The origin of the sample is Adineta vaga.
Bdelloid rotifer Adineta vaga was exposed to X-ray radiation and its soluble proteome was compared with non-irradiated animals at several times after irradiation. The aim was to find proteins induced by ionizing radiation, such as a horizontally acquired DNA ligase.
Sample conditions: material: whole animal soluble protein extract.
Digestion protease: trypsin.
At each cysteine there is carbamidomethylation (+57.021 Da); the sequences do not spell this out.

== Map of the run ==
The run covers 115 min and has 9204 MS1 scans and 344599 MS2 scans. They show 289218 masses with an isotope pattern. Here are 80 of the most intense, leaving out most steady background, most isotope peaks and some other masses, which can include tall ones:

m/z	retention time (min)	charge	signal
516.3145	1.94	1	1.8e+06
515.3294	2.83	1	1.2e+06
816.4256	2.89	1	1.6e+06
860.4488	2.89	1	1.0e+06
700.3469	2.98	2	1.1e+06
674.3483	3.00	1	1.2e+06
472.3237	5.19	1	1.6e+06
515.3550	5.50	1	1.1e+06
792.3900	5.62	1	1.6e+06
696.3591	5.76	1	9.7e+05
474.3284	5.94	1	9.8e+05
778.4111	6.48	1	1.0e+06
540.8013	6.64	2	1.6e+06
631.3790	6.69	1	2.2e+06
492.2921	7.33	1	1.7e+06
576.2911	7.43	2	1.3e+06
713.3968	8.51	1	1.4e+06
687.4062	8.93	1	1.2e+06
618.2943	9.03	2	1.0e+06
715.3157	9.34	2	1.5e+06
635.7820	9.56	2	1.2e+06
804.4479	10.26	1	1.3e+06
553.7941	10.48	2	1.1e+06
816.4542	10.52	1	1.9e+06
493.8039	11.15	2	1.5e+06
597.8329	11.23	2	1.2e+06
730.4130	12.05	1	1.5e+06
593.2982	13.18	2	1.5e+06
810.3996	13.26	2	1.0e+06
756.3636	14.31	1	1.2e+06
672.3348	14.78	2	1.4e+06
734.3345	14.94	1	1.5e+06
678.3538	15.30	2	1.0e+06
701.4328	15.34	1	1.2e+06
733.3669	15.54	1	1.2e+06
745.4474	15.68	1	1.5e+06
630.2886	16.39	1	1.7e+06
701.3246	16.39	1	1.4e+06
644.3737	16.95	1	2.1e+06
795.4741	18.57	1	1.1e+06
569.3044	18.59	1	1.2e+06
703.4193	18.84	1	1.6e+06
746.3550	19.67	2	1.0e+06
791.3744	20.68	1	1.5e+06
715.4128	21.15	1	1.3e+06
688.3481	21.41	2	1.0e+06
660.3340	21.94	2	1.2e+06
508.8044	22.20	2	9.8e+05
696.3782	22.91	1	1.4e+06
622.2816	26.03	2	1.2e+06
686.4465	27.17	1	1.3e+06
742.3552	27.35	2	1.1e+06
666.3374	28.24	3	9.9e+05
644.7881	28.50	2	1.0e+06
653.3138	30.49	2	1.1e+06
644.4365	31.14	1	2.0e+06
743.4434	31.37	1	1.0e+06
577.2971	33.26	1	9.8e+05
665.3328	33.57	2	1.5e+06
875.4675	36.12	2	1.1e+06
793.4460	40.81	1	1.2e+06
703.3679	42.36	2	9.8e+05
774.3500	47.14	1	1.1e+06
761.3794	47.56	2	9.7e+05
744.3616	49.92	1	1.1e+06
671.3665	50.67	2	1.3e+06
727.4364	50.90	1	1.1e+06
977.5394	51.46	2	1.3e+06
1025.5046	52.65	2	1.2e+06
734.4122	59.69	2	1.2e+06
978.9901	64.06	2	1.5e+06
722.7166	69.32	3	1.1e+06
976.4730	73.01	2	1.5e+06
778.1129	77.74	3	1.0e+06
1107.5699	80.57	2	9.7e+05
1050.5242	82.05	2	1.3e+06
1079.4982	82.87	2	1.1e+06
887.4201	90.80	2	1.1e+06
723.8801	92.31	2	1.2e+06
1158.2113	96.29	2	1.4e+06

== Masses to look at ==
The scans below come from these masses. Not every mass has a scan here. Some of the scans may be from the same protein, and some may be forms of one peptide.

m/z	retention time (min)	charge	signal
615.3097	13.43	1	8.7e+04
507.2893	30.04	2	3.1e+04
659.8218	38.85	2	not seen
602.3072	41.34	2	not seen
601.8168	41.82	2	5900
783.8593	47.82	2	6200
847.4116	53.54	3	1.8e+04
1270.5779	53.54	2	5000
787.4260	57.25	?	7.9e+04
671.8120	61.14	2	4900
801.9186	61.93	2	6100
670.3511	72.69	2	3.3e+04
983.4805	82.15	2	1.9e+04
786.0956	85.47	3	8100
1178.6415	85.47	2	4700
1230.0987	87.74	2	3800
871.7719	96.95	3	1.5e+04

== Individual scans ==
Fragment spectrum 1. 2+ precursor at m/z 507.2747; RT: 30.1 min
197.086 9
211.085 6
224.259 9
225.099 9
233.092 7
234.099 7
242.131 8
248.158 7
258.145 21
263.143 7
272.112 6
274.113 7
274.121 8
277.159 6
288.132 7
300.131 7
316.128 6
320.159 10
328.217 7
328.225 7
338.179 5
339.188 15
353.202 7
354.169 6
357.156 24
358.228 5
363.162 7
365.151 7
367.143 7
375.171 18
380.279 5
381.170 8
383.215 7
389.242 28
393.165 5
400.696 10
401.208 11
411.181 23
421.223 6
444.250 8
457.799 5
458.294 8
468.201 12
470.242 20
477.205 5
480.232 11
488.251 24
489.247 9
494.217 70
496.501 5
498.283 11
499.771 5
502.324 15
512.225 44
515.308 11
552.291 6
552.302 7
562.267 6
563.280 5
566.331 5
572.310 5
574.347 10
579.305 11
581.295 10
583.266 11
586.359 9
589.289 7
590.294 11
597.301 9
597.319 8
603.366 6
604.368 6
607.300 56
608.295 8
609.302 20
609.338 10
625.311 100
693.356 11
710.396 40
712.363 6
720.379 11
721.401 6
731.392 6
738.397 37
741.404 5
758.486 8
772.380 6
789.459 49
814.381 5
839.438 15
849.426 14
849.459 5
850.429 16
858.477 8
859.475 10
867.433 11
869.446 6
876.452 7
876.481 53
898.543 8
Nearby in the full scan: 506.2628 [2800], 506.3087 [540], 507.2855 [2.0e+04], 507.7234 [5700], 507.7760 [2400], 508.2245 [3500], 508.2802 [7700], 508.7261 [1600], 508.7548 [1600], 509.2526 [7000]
Interpreted peaks: 389.242 is y3 +LEK; 502.324 is y4 +L; 603.366 is y5 +T; 789.459 is y6 +W; 876.481 is y7 +S; 225.099 is b2 +HS; 411.181 is b3 +W; 512.225 is b4 +T; 625.311 is b5 +L; 738.397 is b6 +L; 867.433 is b7 +E; 258.145 is y2-H2O; 858.477 is y7-H2O; 393.165 is b3-H2O; 494.217 is b4-H2O; 607.300 is b5-H2O; 720.379 is b6-H2O; 849.426 is b7-H2O; 597.319 is a5; 710.396 is a6; 839.438 is a7; 274.121 is int. SW; 328.225 is int. TLL; 357.156 is int. SWT-H2O; 375.171 is int. SWT; 488.251 is int. SWTL
Peptide matches:
1. HSWTLLEK (0.99)

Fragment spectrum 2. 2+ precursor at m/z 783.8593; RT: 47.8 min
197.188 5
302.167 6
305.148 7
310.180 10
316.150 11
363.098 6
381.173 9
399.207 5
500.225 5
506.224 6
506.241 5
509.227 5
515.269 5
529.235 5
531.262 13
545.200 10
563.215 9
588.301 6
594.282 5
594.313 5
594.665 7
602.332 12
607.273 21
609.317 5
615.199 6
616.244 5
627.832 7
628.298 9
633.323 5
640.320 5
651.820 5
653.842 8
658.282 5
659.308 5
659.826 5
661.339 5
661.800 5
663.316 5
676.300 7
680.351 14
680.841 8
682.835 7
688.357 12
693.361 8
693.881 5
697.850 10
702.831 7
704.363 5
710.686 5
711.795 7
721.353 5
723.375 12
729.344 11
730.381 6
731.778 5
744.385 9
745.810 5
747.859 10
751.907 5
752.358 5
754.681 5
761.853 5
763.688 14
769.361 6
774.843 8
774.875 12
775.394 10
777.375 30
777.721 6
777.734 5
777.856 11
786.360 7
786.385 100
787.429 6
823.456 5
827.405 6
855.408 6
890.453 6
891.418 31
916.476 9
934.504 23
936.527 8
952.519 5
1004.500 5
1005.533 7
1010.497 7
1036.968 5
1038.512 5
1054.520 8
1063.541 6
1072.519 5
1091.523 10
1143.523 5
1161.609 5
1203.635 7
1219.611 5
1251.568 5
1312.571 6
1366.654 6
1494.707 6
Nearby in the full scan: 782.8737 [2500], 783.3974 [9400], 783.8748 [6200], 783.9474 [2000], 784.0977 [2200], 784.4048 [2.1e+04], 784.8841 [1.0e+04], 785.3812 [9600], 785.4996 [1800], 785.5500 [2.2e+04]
Interpreted peaks: 506.224 is y4; 607.273 is y5 +T; 777.375 is y7 +GL; 891.418 is y8 +N; 1004.500 is y9 +L; 1091.523 is y10 +S; 1251.568 is y11 +C; 682.835 is y12++ +L; 316.150 is b3 +SDL; 563.215 is b5 +CS; 676.300 is b6 +L; 545.200 is b5-H2O; 658.282 is b6-H2O; 774.843 is prec-H2O++
Peptide matches:
1. SDLCSLNGLTDESR (0.99)

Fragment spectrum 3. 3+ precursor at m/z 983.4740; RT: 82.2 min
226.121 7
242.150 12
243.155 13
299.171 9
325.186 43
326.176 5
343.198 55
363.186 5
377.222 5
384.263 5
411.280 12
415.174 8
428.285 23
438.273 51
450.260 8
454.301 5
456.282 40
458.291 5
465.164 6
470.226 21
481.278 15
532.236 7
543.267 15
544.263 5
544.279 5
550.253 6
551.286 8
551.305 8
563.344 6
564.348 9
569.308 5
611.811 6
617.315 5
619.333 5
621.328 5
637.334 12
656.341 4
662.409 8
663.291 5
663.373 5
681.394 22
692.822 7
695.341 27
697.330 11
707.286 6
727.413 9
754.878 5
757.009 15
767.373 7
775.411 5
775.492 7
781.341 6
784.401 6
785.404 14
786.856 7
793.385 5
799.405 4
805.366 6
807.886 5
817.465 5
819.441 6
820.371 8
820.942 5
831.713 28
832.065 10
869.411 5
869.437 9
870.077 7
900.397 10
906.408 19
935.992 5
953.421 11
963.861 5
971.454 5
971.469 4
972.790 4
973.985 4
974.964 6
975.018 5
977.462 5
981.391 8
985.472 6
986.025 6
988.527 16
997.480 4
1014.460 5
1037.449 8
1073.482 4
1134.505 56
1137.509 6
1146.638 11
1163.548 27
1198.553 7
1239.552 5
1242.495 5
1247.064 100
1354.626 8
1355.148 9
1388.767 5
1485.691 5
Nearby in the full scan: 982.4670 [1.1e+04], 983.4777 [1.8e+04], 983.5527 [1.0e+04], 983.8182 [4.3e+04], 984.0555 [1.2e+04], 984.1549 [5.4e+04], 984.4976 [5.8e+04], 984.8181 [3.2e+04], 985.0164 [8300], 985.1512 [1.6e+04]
Interpreted peaks: none made
Peptide matches: no reliable match
Seems to contain ions of: YEDGIEINEQIVITTTK/2 at m/z 983.51, with 465.164 is b4; 563.344 is y5; 662.409 is y6; 707.286 is b6; 775.492 is y7; 820.371 is b7; 1146.638 is y10; 1388.767 is y12

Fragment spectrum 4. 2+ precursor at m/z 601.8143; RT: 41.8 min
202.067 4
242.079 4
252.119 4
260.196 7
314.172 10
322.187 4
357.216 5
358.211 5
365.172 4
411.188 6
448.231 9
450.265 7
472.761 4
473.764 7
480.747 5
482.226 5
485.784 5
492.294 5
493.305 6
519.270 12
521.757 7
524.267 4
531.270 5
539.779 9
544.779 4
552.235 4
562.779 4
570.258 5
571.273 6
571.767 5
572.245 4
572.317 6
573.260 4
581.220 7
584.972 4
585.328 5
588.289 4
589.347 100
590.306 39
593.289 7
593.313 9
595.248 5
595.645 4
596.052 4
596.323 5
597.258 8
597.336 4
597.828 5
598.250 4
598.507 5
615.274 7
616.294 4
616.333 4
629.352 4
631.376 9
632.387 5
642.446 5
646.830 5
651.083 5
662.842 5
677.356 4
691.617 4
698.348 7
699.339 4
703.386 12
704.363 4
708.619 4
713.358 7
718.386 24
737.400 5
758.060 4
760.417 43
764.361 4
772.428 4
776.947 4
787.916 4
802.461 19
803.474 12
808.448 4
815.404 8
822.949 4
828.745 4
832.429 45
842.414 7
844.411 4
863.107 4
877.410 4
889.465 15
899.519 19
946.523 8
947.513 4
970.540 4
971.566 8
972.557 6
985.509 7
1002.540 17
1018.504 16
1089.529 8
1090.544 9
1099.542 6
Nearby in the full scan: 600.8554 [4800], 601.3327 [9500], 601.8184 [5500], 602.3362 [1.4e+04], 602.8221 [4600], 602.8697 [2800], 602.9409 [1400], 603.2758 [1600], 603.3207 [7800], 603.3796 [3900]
Interpreted peaks: 448.231 is y3 +LCR; 519.270 is y4 +A; 590.306 is y5 +A; 703.386 is y6 +I; 760.417 is y7 +G; 889.465 is y8 +E; 1018.504 is y9 +E; 1089.529 is y10 +A; 314.172 is b3 +IAE; 482.226 is b5-H2O; 593.289 is prec-NH3++
Peptide matches:
1. IAEEGIAALCR (0.99)

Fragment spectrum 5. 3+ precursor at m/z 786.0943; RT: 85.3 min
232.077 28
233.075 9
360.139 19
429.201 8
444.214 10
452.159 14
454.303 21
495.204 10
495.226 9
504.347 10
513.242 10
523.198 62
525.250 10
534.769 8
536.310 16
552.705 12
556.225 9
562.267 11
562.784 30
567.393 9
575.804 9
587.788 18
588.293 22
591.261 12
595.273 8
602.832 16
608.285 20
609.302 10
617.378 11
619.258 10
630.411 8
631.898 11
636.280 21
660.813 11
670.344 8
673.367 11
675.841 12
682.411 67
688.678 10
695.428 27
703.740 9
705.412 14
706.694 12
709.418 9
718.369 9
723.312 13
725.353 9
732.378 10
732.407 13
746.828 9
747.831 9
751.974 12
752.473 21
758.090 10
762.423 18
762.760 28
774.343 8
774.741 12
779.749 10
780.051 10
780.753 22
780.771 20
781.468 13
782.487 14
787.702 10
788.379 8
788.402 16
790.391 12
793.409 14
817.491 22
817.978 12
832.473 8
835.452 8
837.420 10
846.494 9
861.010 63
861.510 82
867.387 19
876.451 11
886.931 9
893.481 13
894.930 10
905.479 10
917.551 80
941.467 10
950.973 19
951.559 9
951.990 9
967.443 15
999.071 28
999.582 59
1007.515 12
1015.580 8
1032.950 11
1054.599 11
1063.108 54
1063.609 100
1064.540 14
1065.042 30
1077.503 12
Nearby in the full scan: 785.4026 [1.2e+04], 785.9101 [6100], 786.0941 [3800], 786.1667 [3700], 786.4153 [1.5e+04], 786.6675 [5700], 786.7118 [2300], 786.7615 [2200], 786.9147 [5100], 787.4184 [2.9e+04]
Interpreted peaks: 682.411 is y6; 781.468 is y7 +V; 617.378 is y11++; 695.428 is y12++ +R; 751.974 is y13++ +L; 817.491 is y14++ +M; 861.010 is y15++ +S; 917.551 is y16++ +L; 999.071 is y17++ +Y; 1063.108 is y18++ +Q; 762.423 is y19+++ +C; 232.077 is b2 +AC; 360.139 is b3 +Q; 523.198 is b4 +Y; 636.280 is b5 +L; 723.312 is b6 +S; 967.443 is b8 +ML; 562.267 is b9++ +R; 788.402 is b13++; 1054.599 is y18-NH3++; 619.258 is b5-NH3; 495.204 is a4; 608.285 is a5; 452.159 is int. CQY; 495.226 is int. YLSM; 536.310 is int. PPIVE; 752.473 is y13++ isotope; 762.760 is y19+++ isotope; 861.510 is y15++ isotope; 1063.609 is y18++ isotope
Peptide matches:
1. ACQYLSMLRPELIVPPIVEK (0.99)

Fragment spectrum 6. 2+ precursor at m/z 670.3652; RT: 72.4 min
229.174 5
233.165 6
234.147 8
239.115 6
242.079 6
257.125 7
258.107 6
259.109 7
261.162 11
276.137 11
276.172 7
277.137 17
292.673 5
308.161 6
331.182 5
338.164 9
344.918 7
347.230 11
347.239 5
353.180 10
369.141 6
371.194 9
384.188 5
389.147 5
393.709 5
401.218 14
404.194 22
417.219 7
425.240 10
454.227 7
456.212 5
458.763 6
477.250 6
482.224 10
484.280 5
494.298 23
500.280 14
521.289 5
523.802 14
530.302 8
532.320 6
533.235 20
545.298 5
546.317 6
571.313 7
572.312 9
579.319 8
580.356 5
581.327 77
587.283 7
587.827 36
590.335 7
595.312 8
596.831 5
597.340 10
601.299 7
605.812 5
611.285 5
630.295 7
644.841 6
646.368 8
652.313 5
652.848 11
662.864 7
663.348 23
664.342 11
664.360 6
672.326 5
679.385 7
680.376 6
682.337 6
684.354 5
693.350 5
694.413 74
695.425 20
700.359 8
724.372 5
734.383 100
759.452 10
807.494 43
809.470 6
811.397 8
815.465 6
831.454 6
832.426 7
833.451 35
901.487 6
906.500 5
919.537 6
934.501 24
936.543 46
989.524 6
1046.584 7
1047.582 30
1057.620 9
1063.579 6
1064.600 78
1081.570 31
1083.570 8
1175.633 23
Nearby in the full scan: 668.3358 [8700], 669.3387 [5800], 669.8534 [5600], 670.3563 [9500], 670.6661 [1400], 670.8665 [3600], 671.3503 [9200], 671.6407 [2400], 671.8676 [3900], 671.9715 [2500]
Interpreted peaks: 234.147 is y2 +SK; 347.230 is y3 +L; 494.298 is y4 +F; 581.327 is y5 +S; 694.413 is y6 +I; 807.494 is y7 +L; 936.543 is y8 +E; 1064.600 is y9 +Q; 596.831 is y10++ +Q; 276.137 is b2 +FQ; 404.194 is b3 +Q; 533.235 is b4 +E; 1046.584 is y9-H2O; 1047.582 is y9-NH3; 523.802 is y9-H2O++; 587.827 is y10-H2O++; 259.109 is b2-NH3; 233.165 is int. FL-CO; 257.125 is int. QQ; 258.107 is int. QE; 261.162 is int. FL; 353.180 is int. QEL-H2O; 371.194 is int. QEL; 484.280 is int. QELI
Peptide matches:
1. FQQELISFLSK (0.99)

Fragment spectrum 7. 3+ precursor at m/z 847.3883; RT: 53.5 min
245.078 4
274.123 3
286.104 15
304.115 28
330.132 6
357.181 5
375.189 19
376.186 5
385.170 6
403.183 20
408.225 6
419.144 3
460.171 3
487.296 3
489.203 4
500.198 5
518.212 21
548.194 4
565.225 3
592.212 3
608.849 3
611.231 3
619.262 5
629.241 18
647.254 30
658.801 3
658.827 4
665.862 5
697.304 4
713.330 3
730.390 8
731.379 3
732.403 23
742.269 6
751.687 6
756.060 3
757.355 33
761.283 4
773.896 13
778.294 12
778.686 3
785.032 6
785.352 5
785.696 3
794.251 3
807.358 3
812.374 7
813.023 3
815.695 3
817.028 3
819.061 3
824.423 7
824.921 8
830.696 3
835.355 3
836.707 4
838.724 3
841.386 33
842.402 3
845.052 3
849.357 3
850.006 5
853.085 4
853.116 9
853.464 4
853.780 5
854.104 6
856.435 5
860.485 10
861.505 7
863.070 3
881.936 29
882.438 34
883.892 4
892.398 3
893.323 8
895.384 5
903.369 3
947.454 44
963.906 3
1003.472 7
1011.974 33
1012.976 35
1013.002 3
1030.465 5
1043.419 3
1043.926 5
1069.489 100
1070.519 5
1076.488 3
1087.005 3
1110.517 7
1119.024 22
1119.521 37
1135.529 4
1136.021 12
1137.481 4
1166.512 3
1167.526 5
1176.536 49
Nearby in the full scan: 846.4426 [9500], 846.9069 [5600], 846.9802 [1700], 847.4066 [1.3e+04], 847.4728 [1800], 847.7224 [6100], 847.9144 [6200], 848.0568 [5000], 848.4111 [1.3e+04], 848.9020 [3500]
Interpreted peaks: 408.225 is y3 +FNK; 732.403 is y6 +PNI; 665.862 is y11++; 730.390 is y12++ +E; 773.896 is y13++ +S; 824.423 is y14++ +T; 881.936 is y15++ +D; 947.454 is y16++ +M; 1011.974 is y17++ +E; 1069.489 is y18++ +D; 1119.024 is y19++ +V; 1176.536 is y20++ +D; 304.115 is b3 +STD; 403.183 is b4 +V; 518.212 is b5 +D; 647.254 is b6 +E; 778.294 is b7 +M; 893.323 is b8 +D; 1003.472 is y17-NH3++; 1110.517 is y19-NH3++; 1167.526 is y20-H2O++; 286.104 is b3-H2O; 385.170 is b4-H2O; 500.198 is b5-H2O; 629.241 is b6-H2O; 375.189 is a4; 619.262 is a6; 841.386 is prec-H2O+++; 245.078 is int. DE; 330.132 is int. DVD; 824.921 is y14++ isotope; 882.438 is y15++ isotope; 1119.521 is y19++ isotope
Peptide matches:
1. STDVDEMDTSEDNLQKPNIFNK (0.99)

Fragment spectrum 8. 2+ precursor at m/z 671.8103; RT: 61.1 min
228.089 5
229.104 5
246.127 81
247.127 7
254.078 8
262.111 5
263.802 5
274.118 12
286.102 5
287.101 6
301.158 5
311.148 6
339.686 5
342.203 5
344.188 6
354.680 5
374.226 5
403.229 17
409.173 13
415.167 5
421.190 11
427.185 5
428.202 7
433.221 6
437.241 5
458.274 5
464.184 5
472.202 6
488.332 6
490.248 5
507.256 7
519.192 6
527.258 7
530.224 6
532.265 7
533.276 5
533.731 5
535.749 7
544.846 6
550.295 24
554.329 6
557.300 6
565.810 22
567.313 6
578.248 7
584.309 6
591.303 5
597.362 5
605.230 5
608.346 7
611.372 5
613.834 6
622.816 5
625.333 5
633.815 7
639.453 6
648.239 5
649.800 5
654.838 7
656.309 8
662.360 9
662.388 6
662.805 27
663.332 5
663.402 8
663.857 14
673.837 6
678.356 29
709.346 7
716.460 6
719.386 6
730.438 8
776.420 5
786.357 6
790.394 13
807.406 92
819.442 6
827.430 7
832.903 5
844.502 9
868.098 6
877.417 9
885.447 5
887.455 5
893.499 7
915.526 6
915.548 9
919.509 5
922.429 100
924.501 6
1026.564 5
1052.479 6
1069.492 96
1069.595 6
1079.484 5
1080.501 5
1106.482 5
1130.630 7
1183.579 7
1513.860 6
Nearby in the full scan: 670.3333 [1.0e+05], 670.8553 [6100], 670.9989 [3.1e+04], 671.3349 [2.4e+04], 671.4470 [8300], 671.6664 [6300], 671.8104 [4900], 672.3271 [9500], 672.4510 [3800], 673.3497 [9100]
Interpreted peaks: 403.229 is y3 +EVR; 550.295 is y4 +F; 678.356 is y5 +Q; 339.686 is y5++; 807.406 is y6 +E; 922.429 is y7 +D; 1069.492 is y8 +F; 274.118 is b2 +CL; 421.190 is b3 +F; 533.276 is y4-NH3; 1052.479 is y8-NH3; 246.127 is a2; 662.805 is prec-H2O++
Peptide matches:
1. CLFDEQFEVR (0.99)

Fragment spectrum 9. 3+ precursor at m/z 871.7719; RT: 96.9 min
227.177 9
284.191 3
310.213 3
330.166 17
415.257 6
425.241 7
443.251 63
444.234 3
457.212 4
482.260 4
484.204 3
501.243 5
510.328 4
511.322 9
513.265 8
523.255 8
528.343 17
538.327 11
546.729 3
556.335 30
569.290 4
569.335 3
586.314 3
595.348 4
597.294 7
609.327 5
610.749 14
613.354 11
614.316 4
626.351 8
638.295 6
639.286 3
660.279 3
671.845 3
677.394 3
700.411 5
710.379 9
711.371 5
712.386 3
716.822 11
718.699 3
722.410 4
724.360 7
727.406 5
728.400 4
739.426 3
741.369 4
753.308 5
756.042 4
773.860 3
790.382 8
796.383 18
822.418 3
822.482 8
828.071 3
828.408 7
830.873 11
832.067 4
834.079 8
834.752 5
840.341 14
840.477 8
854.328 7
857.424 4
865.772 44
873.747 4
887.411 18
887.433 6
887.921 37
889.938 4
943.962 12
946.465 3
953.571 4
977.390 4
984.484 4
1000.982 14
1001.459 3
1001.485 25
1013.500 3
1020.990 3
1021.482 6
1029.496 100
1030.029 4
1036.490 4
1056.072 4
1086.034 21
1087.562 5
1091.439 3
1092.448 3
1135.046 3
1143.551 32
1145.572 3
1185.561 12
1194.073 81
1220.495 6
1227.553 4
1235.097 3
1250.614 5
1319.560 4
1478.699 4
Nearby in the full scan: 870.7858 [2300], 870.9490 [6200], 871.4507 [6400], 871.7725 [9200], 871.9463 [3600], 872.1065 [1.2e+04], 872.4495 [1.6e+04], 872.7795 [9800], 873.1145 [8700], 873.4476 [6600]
Interpreted peaks: 523.255 is y5; 753.308 is y7 +DD; 840.341 is y8 +S; 977.390 is y9 +H; 1091.439 is y10 +N; 1220.495 is y11 +E; 610.749 is y11++; 1319.560 is y12 +V; 660.279 is y12++; 716.822 is y13++ +L; 830.873 is y15++ +DI; 887.411 is y16++ +L; 943.962 is y17++ +L; 1086.034 is y20++ +VGK; 1143.551 is y21++ +D; 1194.073 is y22++ +T; 1250.614 is y23++ +L; 227.177 is b2 +LL; 443.251 is b4 +TD; 1135.046 is y21-NH3++; 1185.561 is y22-NH3++; 310.213 is b3-H2O; 425.241 is b4-H2O; 415.257 is a4; 865.772 is prec-H2O+++; 330.166 is int. LTD; 1092.448 is y10 isotope
Peptide matches:
1. LLTDVGKLLDILVENHSDDASSMK (0.90)

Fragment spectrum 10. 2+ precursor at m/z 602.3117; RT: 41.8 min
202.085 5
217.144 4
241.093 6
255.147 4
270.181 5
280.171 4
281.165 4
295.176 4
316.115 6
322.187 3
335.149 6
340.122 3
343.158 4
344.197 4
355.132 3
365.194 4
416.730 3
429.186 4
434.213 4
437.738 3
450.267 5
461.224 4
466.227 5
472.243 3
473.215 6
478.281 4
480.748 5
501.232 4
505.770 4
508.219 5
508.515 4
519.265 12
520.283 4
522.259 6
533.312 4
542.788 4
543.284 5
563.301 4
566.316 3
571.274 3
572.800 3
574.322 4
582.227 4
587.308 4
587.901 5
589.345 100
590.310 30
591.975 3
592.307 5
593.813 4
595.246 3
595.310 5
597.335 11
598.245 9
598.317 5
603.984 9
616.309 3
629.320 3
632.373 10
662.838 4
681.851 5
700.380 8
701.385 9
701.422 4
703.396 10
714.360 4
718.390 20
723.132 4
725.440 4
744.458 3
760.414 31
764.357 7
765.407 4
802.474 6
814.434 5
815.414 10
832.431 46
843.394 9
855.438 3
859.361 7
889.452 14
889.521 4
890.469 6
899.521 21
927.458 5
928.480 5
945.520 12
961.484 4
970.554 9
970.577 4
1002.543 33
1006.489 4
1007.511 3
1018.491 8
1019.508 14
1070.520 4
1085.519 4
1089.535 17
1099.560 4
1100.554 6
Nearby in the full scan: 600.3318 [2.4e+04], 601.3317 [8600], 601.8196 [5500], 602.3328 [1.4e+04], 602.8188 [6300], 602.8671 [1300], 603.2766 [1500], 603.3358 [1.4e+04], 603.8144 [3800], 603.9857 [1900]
Interpreted peaks: 335.149 is y2 +CR; 519.265 is y4 +AL; 590.310 is y5 +A; 703.396 is y6 +I; 760.414 is y7 +G; 889.452 is y8 +E; 1018.491 is y9 +E; 1089.535 is y10 +A; 501.232 is y9-NH3++; 595.310 is b6-H2O
Peptide matches:
1. IAEEGIAALCR isolated at M+1 (0.99)

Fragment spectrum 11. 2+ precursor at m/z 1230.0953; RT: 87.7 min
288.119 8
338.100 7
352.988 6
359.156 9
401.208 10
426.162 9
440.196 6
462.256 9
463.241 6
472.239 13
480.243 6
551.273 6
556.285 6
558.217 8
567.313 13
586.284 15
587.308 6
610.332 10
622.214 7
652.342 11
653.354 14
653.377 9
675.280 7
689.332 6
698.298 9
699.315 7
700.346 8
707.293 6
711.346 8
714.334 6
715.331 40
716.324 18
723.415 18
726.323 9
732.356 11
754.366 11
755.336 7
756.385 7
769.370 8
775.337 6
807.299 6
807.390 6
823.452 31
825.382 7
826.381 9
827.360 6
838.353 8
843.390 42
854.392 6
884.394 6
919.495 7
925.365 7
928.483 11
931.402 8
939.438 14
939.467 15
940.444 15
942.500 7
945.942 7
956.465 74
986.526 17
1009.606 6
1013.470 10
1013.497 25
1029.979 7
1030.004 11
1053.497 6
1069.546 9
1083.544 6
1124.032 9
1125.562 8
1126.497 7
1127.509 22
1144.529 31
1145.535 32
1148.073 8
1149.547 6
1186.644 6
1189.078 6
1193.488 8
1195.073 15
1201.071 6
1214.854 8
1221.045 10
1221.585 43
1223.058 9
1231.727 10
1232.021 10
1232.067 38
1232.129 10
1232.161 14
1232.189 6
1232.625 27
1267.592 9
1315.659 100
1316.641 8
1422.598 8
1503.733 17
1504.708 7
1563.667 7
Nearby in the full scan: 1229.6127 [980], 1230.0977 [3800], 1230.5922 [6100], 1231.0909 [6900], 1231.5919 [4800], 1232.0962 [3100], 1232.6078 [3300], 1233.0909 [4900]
Interpreted peaks: 462.256 is y4; 823.452 is y7 +TLF; 986.526 is y8 +Y; 1315.659 is y11 +PMT; 1503.733 is y13 +GM; 1030.004 is y18++; 401.208 is b4; 472.239 is b5 +A; 586.284 is b6 +N; 715.331 is b7 +E; 843.390 is b8 +Q; 956.465 is b9 +L; 1013.497 is b10 +G; 1144.529 is b11 +M; 1069.546 is y9-H2O; 698.298 is b7-NH3; 825.382 is b8-H2O; 939.438 is b9-NH3; 1127.509 is b11-NH3; 1221.585 is prec-NH3++; 288.119 is int. TAD; 359.156 is int. TADA; 940.444 is b9-NH3 isotope; 1145.535 is b11 isotope
Peptide matches:
1. LTADANEQLGMPMTYTLFESVK (0.99)

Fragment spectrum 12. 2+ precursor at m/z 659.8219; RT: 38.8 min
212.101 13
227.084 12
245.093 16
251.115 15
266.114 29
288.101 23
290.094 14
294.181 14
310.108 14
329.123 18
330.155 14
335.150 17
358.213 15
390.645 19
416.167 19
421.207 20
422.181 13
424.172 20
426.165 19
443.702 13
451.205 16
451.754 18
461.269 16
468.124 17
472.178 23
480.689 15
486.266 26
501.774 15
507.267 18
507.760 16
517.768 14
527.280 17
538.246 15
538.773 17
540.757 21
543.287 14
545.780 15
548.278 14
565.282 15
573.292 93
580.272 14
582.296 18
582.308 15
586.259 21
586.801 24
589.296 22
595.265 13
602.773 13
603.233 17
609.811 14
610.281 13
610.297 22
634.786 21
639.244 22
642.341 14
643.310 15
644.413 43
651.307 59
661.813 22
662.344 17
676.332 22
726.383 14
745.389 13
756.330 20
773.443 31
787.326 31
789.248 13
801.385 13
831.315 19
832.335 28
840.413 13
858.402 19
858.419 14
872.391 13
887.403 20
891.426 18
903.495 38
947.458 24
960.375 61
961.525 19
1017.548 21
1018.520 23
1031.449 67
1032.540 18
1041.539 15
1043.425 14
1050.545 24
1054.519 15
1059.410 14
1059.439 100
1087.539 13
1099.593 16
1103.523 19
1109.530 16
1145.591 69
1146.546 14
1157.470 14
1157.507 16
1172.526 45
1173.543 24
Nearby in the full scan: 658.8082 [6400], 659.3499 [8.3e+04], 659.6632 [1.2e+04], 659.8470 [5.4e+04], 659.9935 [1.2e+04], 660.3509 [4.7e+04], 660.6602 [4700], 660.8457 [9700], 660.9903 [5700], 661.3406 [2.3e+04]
Interpreted peaks: 644.413 is y5; 773.443 is y6 +E; 451.754 is y7++ +E; 1145.591 is y9 +NE; 573.292 is y9++; 288.101 is b2 +[Acetyl]-MN; 831.315 is b6; 416.167 is b6++; 960.375 is b7 +E; 480.689 is b7++; 1059.439 is b8 +V; 1172.526 is b9 +L; 507.267 is y8-H2O++; 507.760 is y8-NH3++; 472.178 is b7-NH3++; 1031.449 is a8; 651.307 is prec-NH3++
Peptide matches:
1. [Acetyl]-MNEEEREVLK (0.99)

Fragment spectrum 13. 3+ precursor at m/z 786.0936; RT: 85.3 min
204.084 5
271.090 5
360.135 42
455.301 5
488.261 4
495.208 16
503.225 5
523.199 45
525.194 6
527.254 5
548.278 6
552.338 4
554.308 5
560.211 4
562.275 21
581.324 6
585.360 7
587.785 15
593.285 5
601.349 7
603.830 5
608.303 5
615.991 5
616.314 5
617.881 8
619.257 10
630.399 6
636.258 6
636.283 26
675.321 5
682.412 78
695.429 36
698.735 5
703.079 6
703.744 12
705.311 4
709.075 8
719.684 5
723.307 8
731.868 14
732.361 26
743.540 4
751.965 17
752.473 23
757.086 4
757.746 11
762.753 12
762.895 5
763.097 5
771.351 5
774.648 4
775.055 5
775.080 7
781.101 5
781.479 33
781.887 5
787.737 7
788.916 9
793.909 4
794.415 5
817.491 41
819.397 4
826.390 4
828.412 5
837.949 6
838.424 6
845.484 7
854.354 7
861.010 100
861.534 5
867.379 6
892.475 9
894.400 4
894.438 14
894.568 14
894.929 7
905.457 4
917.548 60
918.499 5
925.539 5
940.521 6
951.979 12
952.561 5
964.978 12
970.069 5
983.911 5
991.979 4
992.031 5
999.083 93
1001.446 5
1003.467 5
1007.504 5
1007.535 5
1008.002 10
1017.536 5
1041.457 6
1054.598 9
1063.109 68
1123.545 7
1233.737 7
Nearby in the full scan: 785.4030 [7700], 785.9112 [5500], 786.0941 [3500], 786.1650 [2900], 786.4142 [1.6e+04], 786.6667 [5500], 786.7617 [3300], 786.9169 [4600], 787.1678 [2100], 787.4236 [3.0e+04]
Same precursor as scan 5 and at about the same time. Recurring here: that scan's y7, y12++, y13++, y14++, y15++, y16++, y17++ and y18++.
Interpreted peaks: 585.360 is y5; 682.412 is y6 +P; 781.479 is y7 +V; 894.568 is y8 +I; 1233.737 is y11 +PEL; 695.429 is y12++ +R; 751.965 is y13++ +L; 817.491 is y14++ +M; 861.010 is y15++ +S; 917.548 is y16++ +L; 999.083 is y17++ +Y; 1063.109 is y18++ +Q; 709.075 is y18+++; 360.135 is b3 +ACQ; 523.199 is b4 +Y; 636.283 is b5 +L; 723.307 is b6 +S; 854.354 is b7 +M; 1123.545 is b9 +LR; 562.275 is b9++; 675.321 is b11++ +PE; 731.868 is b12++ +L; 837.949 is b14++ +IV; 1054.598 is y18-NH3++; 619.257 is b5-NH3; 705.311 is b6-H2O; 552.338 is int. PELIV; 752.473 is y13++ isotope
Peptide matches:
1. ACQYLSMLRPELIVPPIVEK (0.99)

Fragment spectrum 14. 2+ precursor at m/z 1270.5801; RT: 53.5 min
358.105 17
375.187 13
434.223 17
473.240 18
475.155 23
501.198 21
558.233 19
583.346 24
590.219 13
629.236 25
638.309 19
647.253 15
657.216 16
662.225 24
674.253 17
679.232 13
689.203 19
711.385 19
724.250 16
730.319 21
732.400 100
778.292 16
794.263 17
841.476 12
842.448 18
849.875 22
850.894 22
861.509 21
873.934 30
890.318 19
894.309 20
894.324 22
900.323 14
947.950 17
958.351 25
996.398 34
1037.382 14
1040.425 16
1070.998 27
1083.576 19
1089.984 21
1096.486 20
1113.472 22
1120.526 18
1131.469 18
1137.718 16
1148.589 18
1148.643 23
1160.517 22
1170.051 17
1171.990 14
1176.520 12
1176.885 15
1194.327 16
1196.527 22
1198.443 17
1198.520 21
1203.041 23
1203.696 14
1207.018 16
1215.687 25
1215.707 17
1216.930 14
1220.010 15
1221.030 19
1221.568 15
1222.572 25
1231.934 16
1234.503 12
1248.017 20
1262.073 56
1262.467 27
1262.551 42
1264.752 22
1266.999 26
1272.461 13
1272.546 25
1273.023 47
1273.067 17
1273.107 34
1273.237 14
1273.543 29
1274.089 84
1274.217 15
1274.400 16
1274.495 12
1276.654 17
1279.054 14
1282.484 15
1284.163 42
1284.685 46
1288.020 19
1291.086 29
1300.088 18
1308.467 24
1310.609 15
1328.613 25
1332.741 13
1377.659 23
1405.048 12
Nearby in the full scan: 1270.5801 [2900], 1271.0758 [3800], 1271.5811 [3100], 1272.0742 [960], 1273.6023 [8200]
The same neutral mass as scan 7, in a different charge state and at about the same time. Recurring here: that scan's b6, b7, y6 and y20++.
Interpreted peaks: 732.400 is y6; 1215.687 is y10; 1176.520 is y20++; 647.253 is b6; 778.292 is b7 +M; 629.236 is b6-H2O; 1262.073 is prec-NH3++
Peptide matches:
1. STDVDEMDTSEDNLQKPNIFNK (0.60)

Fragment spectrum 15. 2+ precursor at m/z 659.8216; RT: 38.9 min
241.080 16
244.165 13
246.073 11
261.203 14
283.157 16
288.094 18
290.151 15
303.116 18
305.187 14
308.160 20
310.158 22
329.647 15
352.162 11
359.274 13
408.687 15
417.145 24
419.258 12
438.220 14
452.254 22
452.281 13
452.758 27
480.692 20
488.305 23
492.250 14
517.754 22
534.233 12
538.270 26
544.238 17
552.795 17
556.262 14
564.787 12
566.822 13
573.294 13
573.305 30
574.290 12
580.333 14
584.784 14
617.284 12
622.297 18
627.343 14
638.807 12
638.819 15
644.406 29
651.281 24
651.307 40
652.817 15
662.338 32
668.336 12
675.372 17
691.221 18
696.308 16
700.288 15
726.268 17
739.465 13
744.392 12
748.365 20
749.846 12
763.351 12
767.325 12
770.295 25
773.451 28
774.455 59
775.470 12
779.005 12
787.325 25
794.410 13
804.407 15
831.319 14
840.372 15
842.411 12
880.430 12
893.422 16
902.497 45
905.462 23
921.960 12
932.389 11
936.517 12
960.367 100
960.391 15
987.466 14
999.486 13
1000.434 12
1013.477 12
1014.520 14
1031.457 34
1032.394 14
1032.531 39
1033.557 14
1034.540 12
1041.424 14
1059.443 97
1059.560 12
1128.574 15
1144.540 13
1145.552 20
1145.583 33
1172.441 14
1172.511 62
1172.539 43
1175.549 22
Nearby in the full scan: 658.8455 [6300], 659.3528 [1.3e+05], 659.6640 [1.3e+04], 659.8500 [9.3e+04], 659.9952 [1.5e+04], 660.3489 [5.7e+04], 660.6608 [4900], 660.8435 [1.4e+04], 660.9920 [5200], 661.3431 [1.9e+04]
Same precursor as scan 12 and at about the same time. Shared peaks include that scan's b7, b7++, b8, b9, y5, y6, y9 and y9++.
Interpreted peaks: 488.305 is y4; 644.406 is y5 +R; 773.451 is y6 +E; 902.497 is y7 +E; 1145.583 is y9 +NE; 573.294 is y9++; 417.145 is b3 +[Acetyl]-MNE; 831.319 is b6 +EER; 960.367 is b7 +E; 480.692 is b7++; 1059.443 is b8 +V; 1172.539 is b9 +L; 1014.520 is y8-NH3; 564.787 is y9-NH3++; 1041.424 is b8-H2O; 651.307 is prec-NH3++; 544.238 is int. EEER
Peptide matches:
1. [Acetyl]-MNEEEREVLK (0.99)

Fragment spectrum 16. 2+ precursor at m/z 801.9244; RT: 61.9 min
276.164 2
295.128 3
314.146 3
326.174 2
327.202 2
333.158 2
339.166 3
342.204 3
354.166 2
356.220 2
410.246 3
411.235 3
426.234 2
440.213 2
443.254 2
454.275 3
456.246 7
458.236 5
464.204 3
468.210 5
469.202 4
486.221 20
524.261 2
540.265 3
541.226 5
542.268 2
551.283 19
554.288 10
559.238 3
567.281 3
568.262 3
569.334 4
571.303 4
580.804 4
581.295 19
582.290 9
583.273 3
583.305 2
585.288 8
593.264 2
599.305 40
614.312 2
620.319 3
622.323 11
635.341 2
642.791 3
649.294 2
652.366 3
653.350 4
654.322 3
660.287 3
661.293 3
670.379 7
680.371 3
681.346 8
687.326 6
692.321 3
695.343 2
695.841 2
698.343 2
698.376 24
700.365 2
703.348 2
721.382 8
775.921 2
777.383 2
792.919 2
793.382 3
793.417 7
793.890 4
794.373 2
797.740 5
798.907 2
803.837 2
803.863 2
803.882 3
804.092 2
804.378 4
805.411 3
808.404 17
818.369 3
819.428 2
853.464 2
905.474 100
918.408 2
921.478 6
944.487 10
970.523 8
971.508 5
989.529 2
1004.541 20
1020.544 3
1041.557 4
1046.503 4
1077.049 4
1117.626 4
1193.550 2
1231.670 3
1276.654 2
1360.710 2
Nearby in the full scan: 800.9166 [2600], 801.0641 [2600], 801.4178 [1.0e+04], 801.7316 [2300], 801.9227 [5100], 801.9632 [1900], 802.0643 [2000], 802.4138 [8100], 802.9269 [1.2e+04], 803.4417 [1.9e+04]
Interpreted peaks: 551.283 is y5; 622.323 is y6 +A; 721.382 is y7 +V; 905.474 is y9 +PS; 1004.541 is y10 +V; 1117.626 is y11 +L; 1231.670 is y12 +N; 1360.710 is y13 +E; 486.221 is b4; 599.305 is b5 +L; 698.376 is b6 +V; 354.166 is b3-H2O; 468.210 is b4-H2O; 581.295 is b5-H2O; 681.346 is b6-NH3; 670.379 is a6; 792.919 is prec-H2O++; 793.417 is prec-NH3++; 327.202 is int. NLV; 456.246 is int. ENLV
Peptide matches:
1. EIENLVPSVAPYGSK (0.99)

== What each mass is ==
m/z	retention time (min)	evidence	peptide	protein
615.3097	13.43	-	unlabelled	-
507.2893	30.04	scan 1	HSWTLLEK	a variant or close relative of Proteasome activator complex subunit 4 (A0A813UFQ1)
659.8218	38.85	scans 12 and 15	[Acetyl]-MNEEEREVLK	RWD domain-containing protein (A0A815ZYP9)
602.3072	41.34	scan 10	IAEEGIAALCR isolated at M+1	a variant or close relative of Proteasome activator complex subunit 4 (A0A813UFQ1)
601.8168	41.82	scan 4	IAEEGIAALCR	a variant or close relative of Proteasome activator complex subunit 4 (A0A813UFQ1)
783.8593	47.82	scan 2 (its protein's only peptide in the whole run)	SDLCSLNGLTDESR	GPI inositol-deacylase (A0A814NHV3) (rests on one peptide)
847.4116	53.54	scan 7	STDVDEMDTSEDNLQKPNIFNK	a variant or close relative of Proteasome activator complex subunit 4 (A0A813UFQ1)
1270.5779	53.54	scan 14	STDVDEMDTSEDNLQKPNIFNK (uncertain)	a variant or close relative of Proteasome activator complex subunit 4 (A0A813UFQ1), if the peptide is right
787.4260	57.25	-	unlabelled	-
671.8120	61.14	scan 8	CLFDEQFEVR	a variant or close relative of Proteasome activator complex subunit 4 (A0A813UFQ1)
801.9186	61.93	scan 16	EIENLVPSVAPYGSK	a variant or close relative of Proteasome activator complex subunit 4 (A0A813UFQ1)
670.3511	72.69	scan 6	FQQELISFLSK	a variant or close relative of Proteasome activator complex subunit 4 (A0A813UFQ1)
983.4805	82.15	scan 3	unlabelled	-
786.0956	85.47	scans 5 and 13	ACQYLSMLRPELIVPPIVEK	a variant or close relative of Proteasome activator complex subunit 4 (A0A813UFQ1)
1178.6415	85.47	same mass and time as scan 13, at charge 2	ACQYLSMLRPELIVPPIVEK	a variant or close relative of Proteasome activator complex subunit 4 (A0A813UFQ1)
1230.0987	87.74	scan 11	LTADANEQLGMPMTYTLFESVK	RWD domain-containing protein (A0A815ZYP9)
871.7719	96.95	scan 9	LLTDVGKLLDILVENHSDDASSMK	a variant or close relative of Proteasome activator complex subunit 4 (A0A813UFQ1)

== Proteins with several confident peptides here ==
- Scans 1, 4, 5, 6, 7, 8, 9, 10, 13 and 16: 8 peptides of Proteasome activator complex subunit 4 (EDS130_LOCUS6223, A0A813UFQ1, Adineta ricciae) or of its close relatives. Scan 14 may belong here too.
- Scans 11, 12 and 15: 2 peptides of RWD domain-containing protein (BJG266_LOCUS9585, A0A815ZYP9, Adineta steineri). These scans cover residues 1-10 and 78-99 of its 182 residues.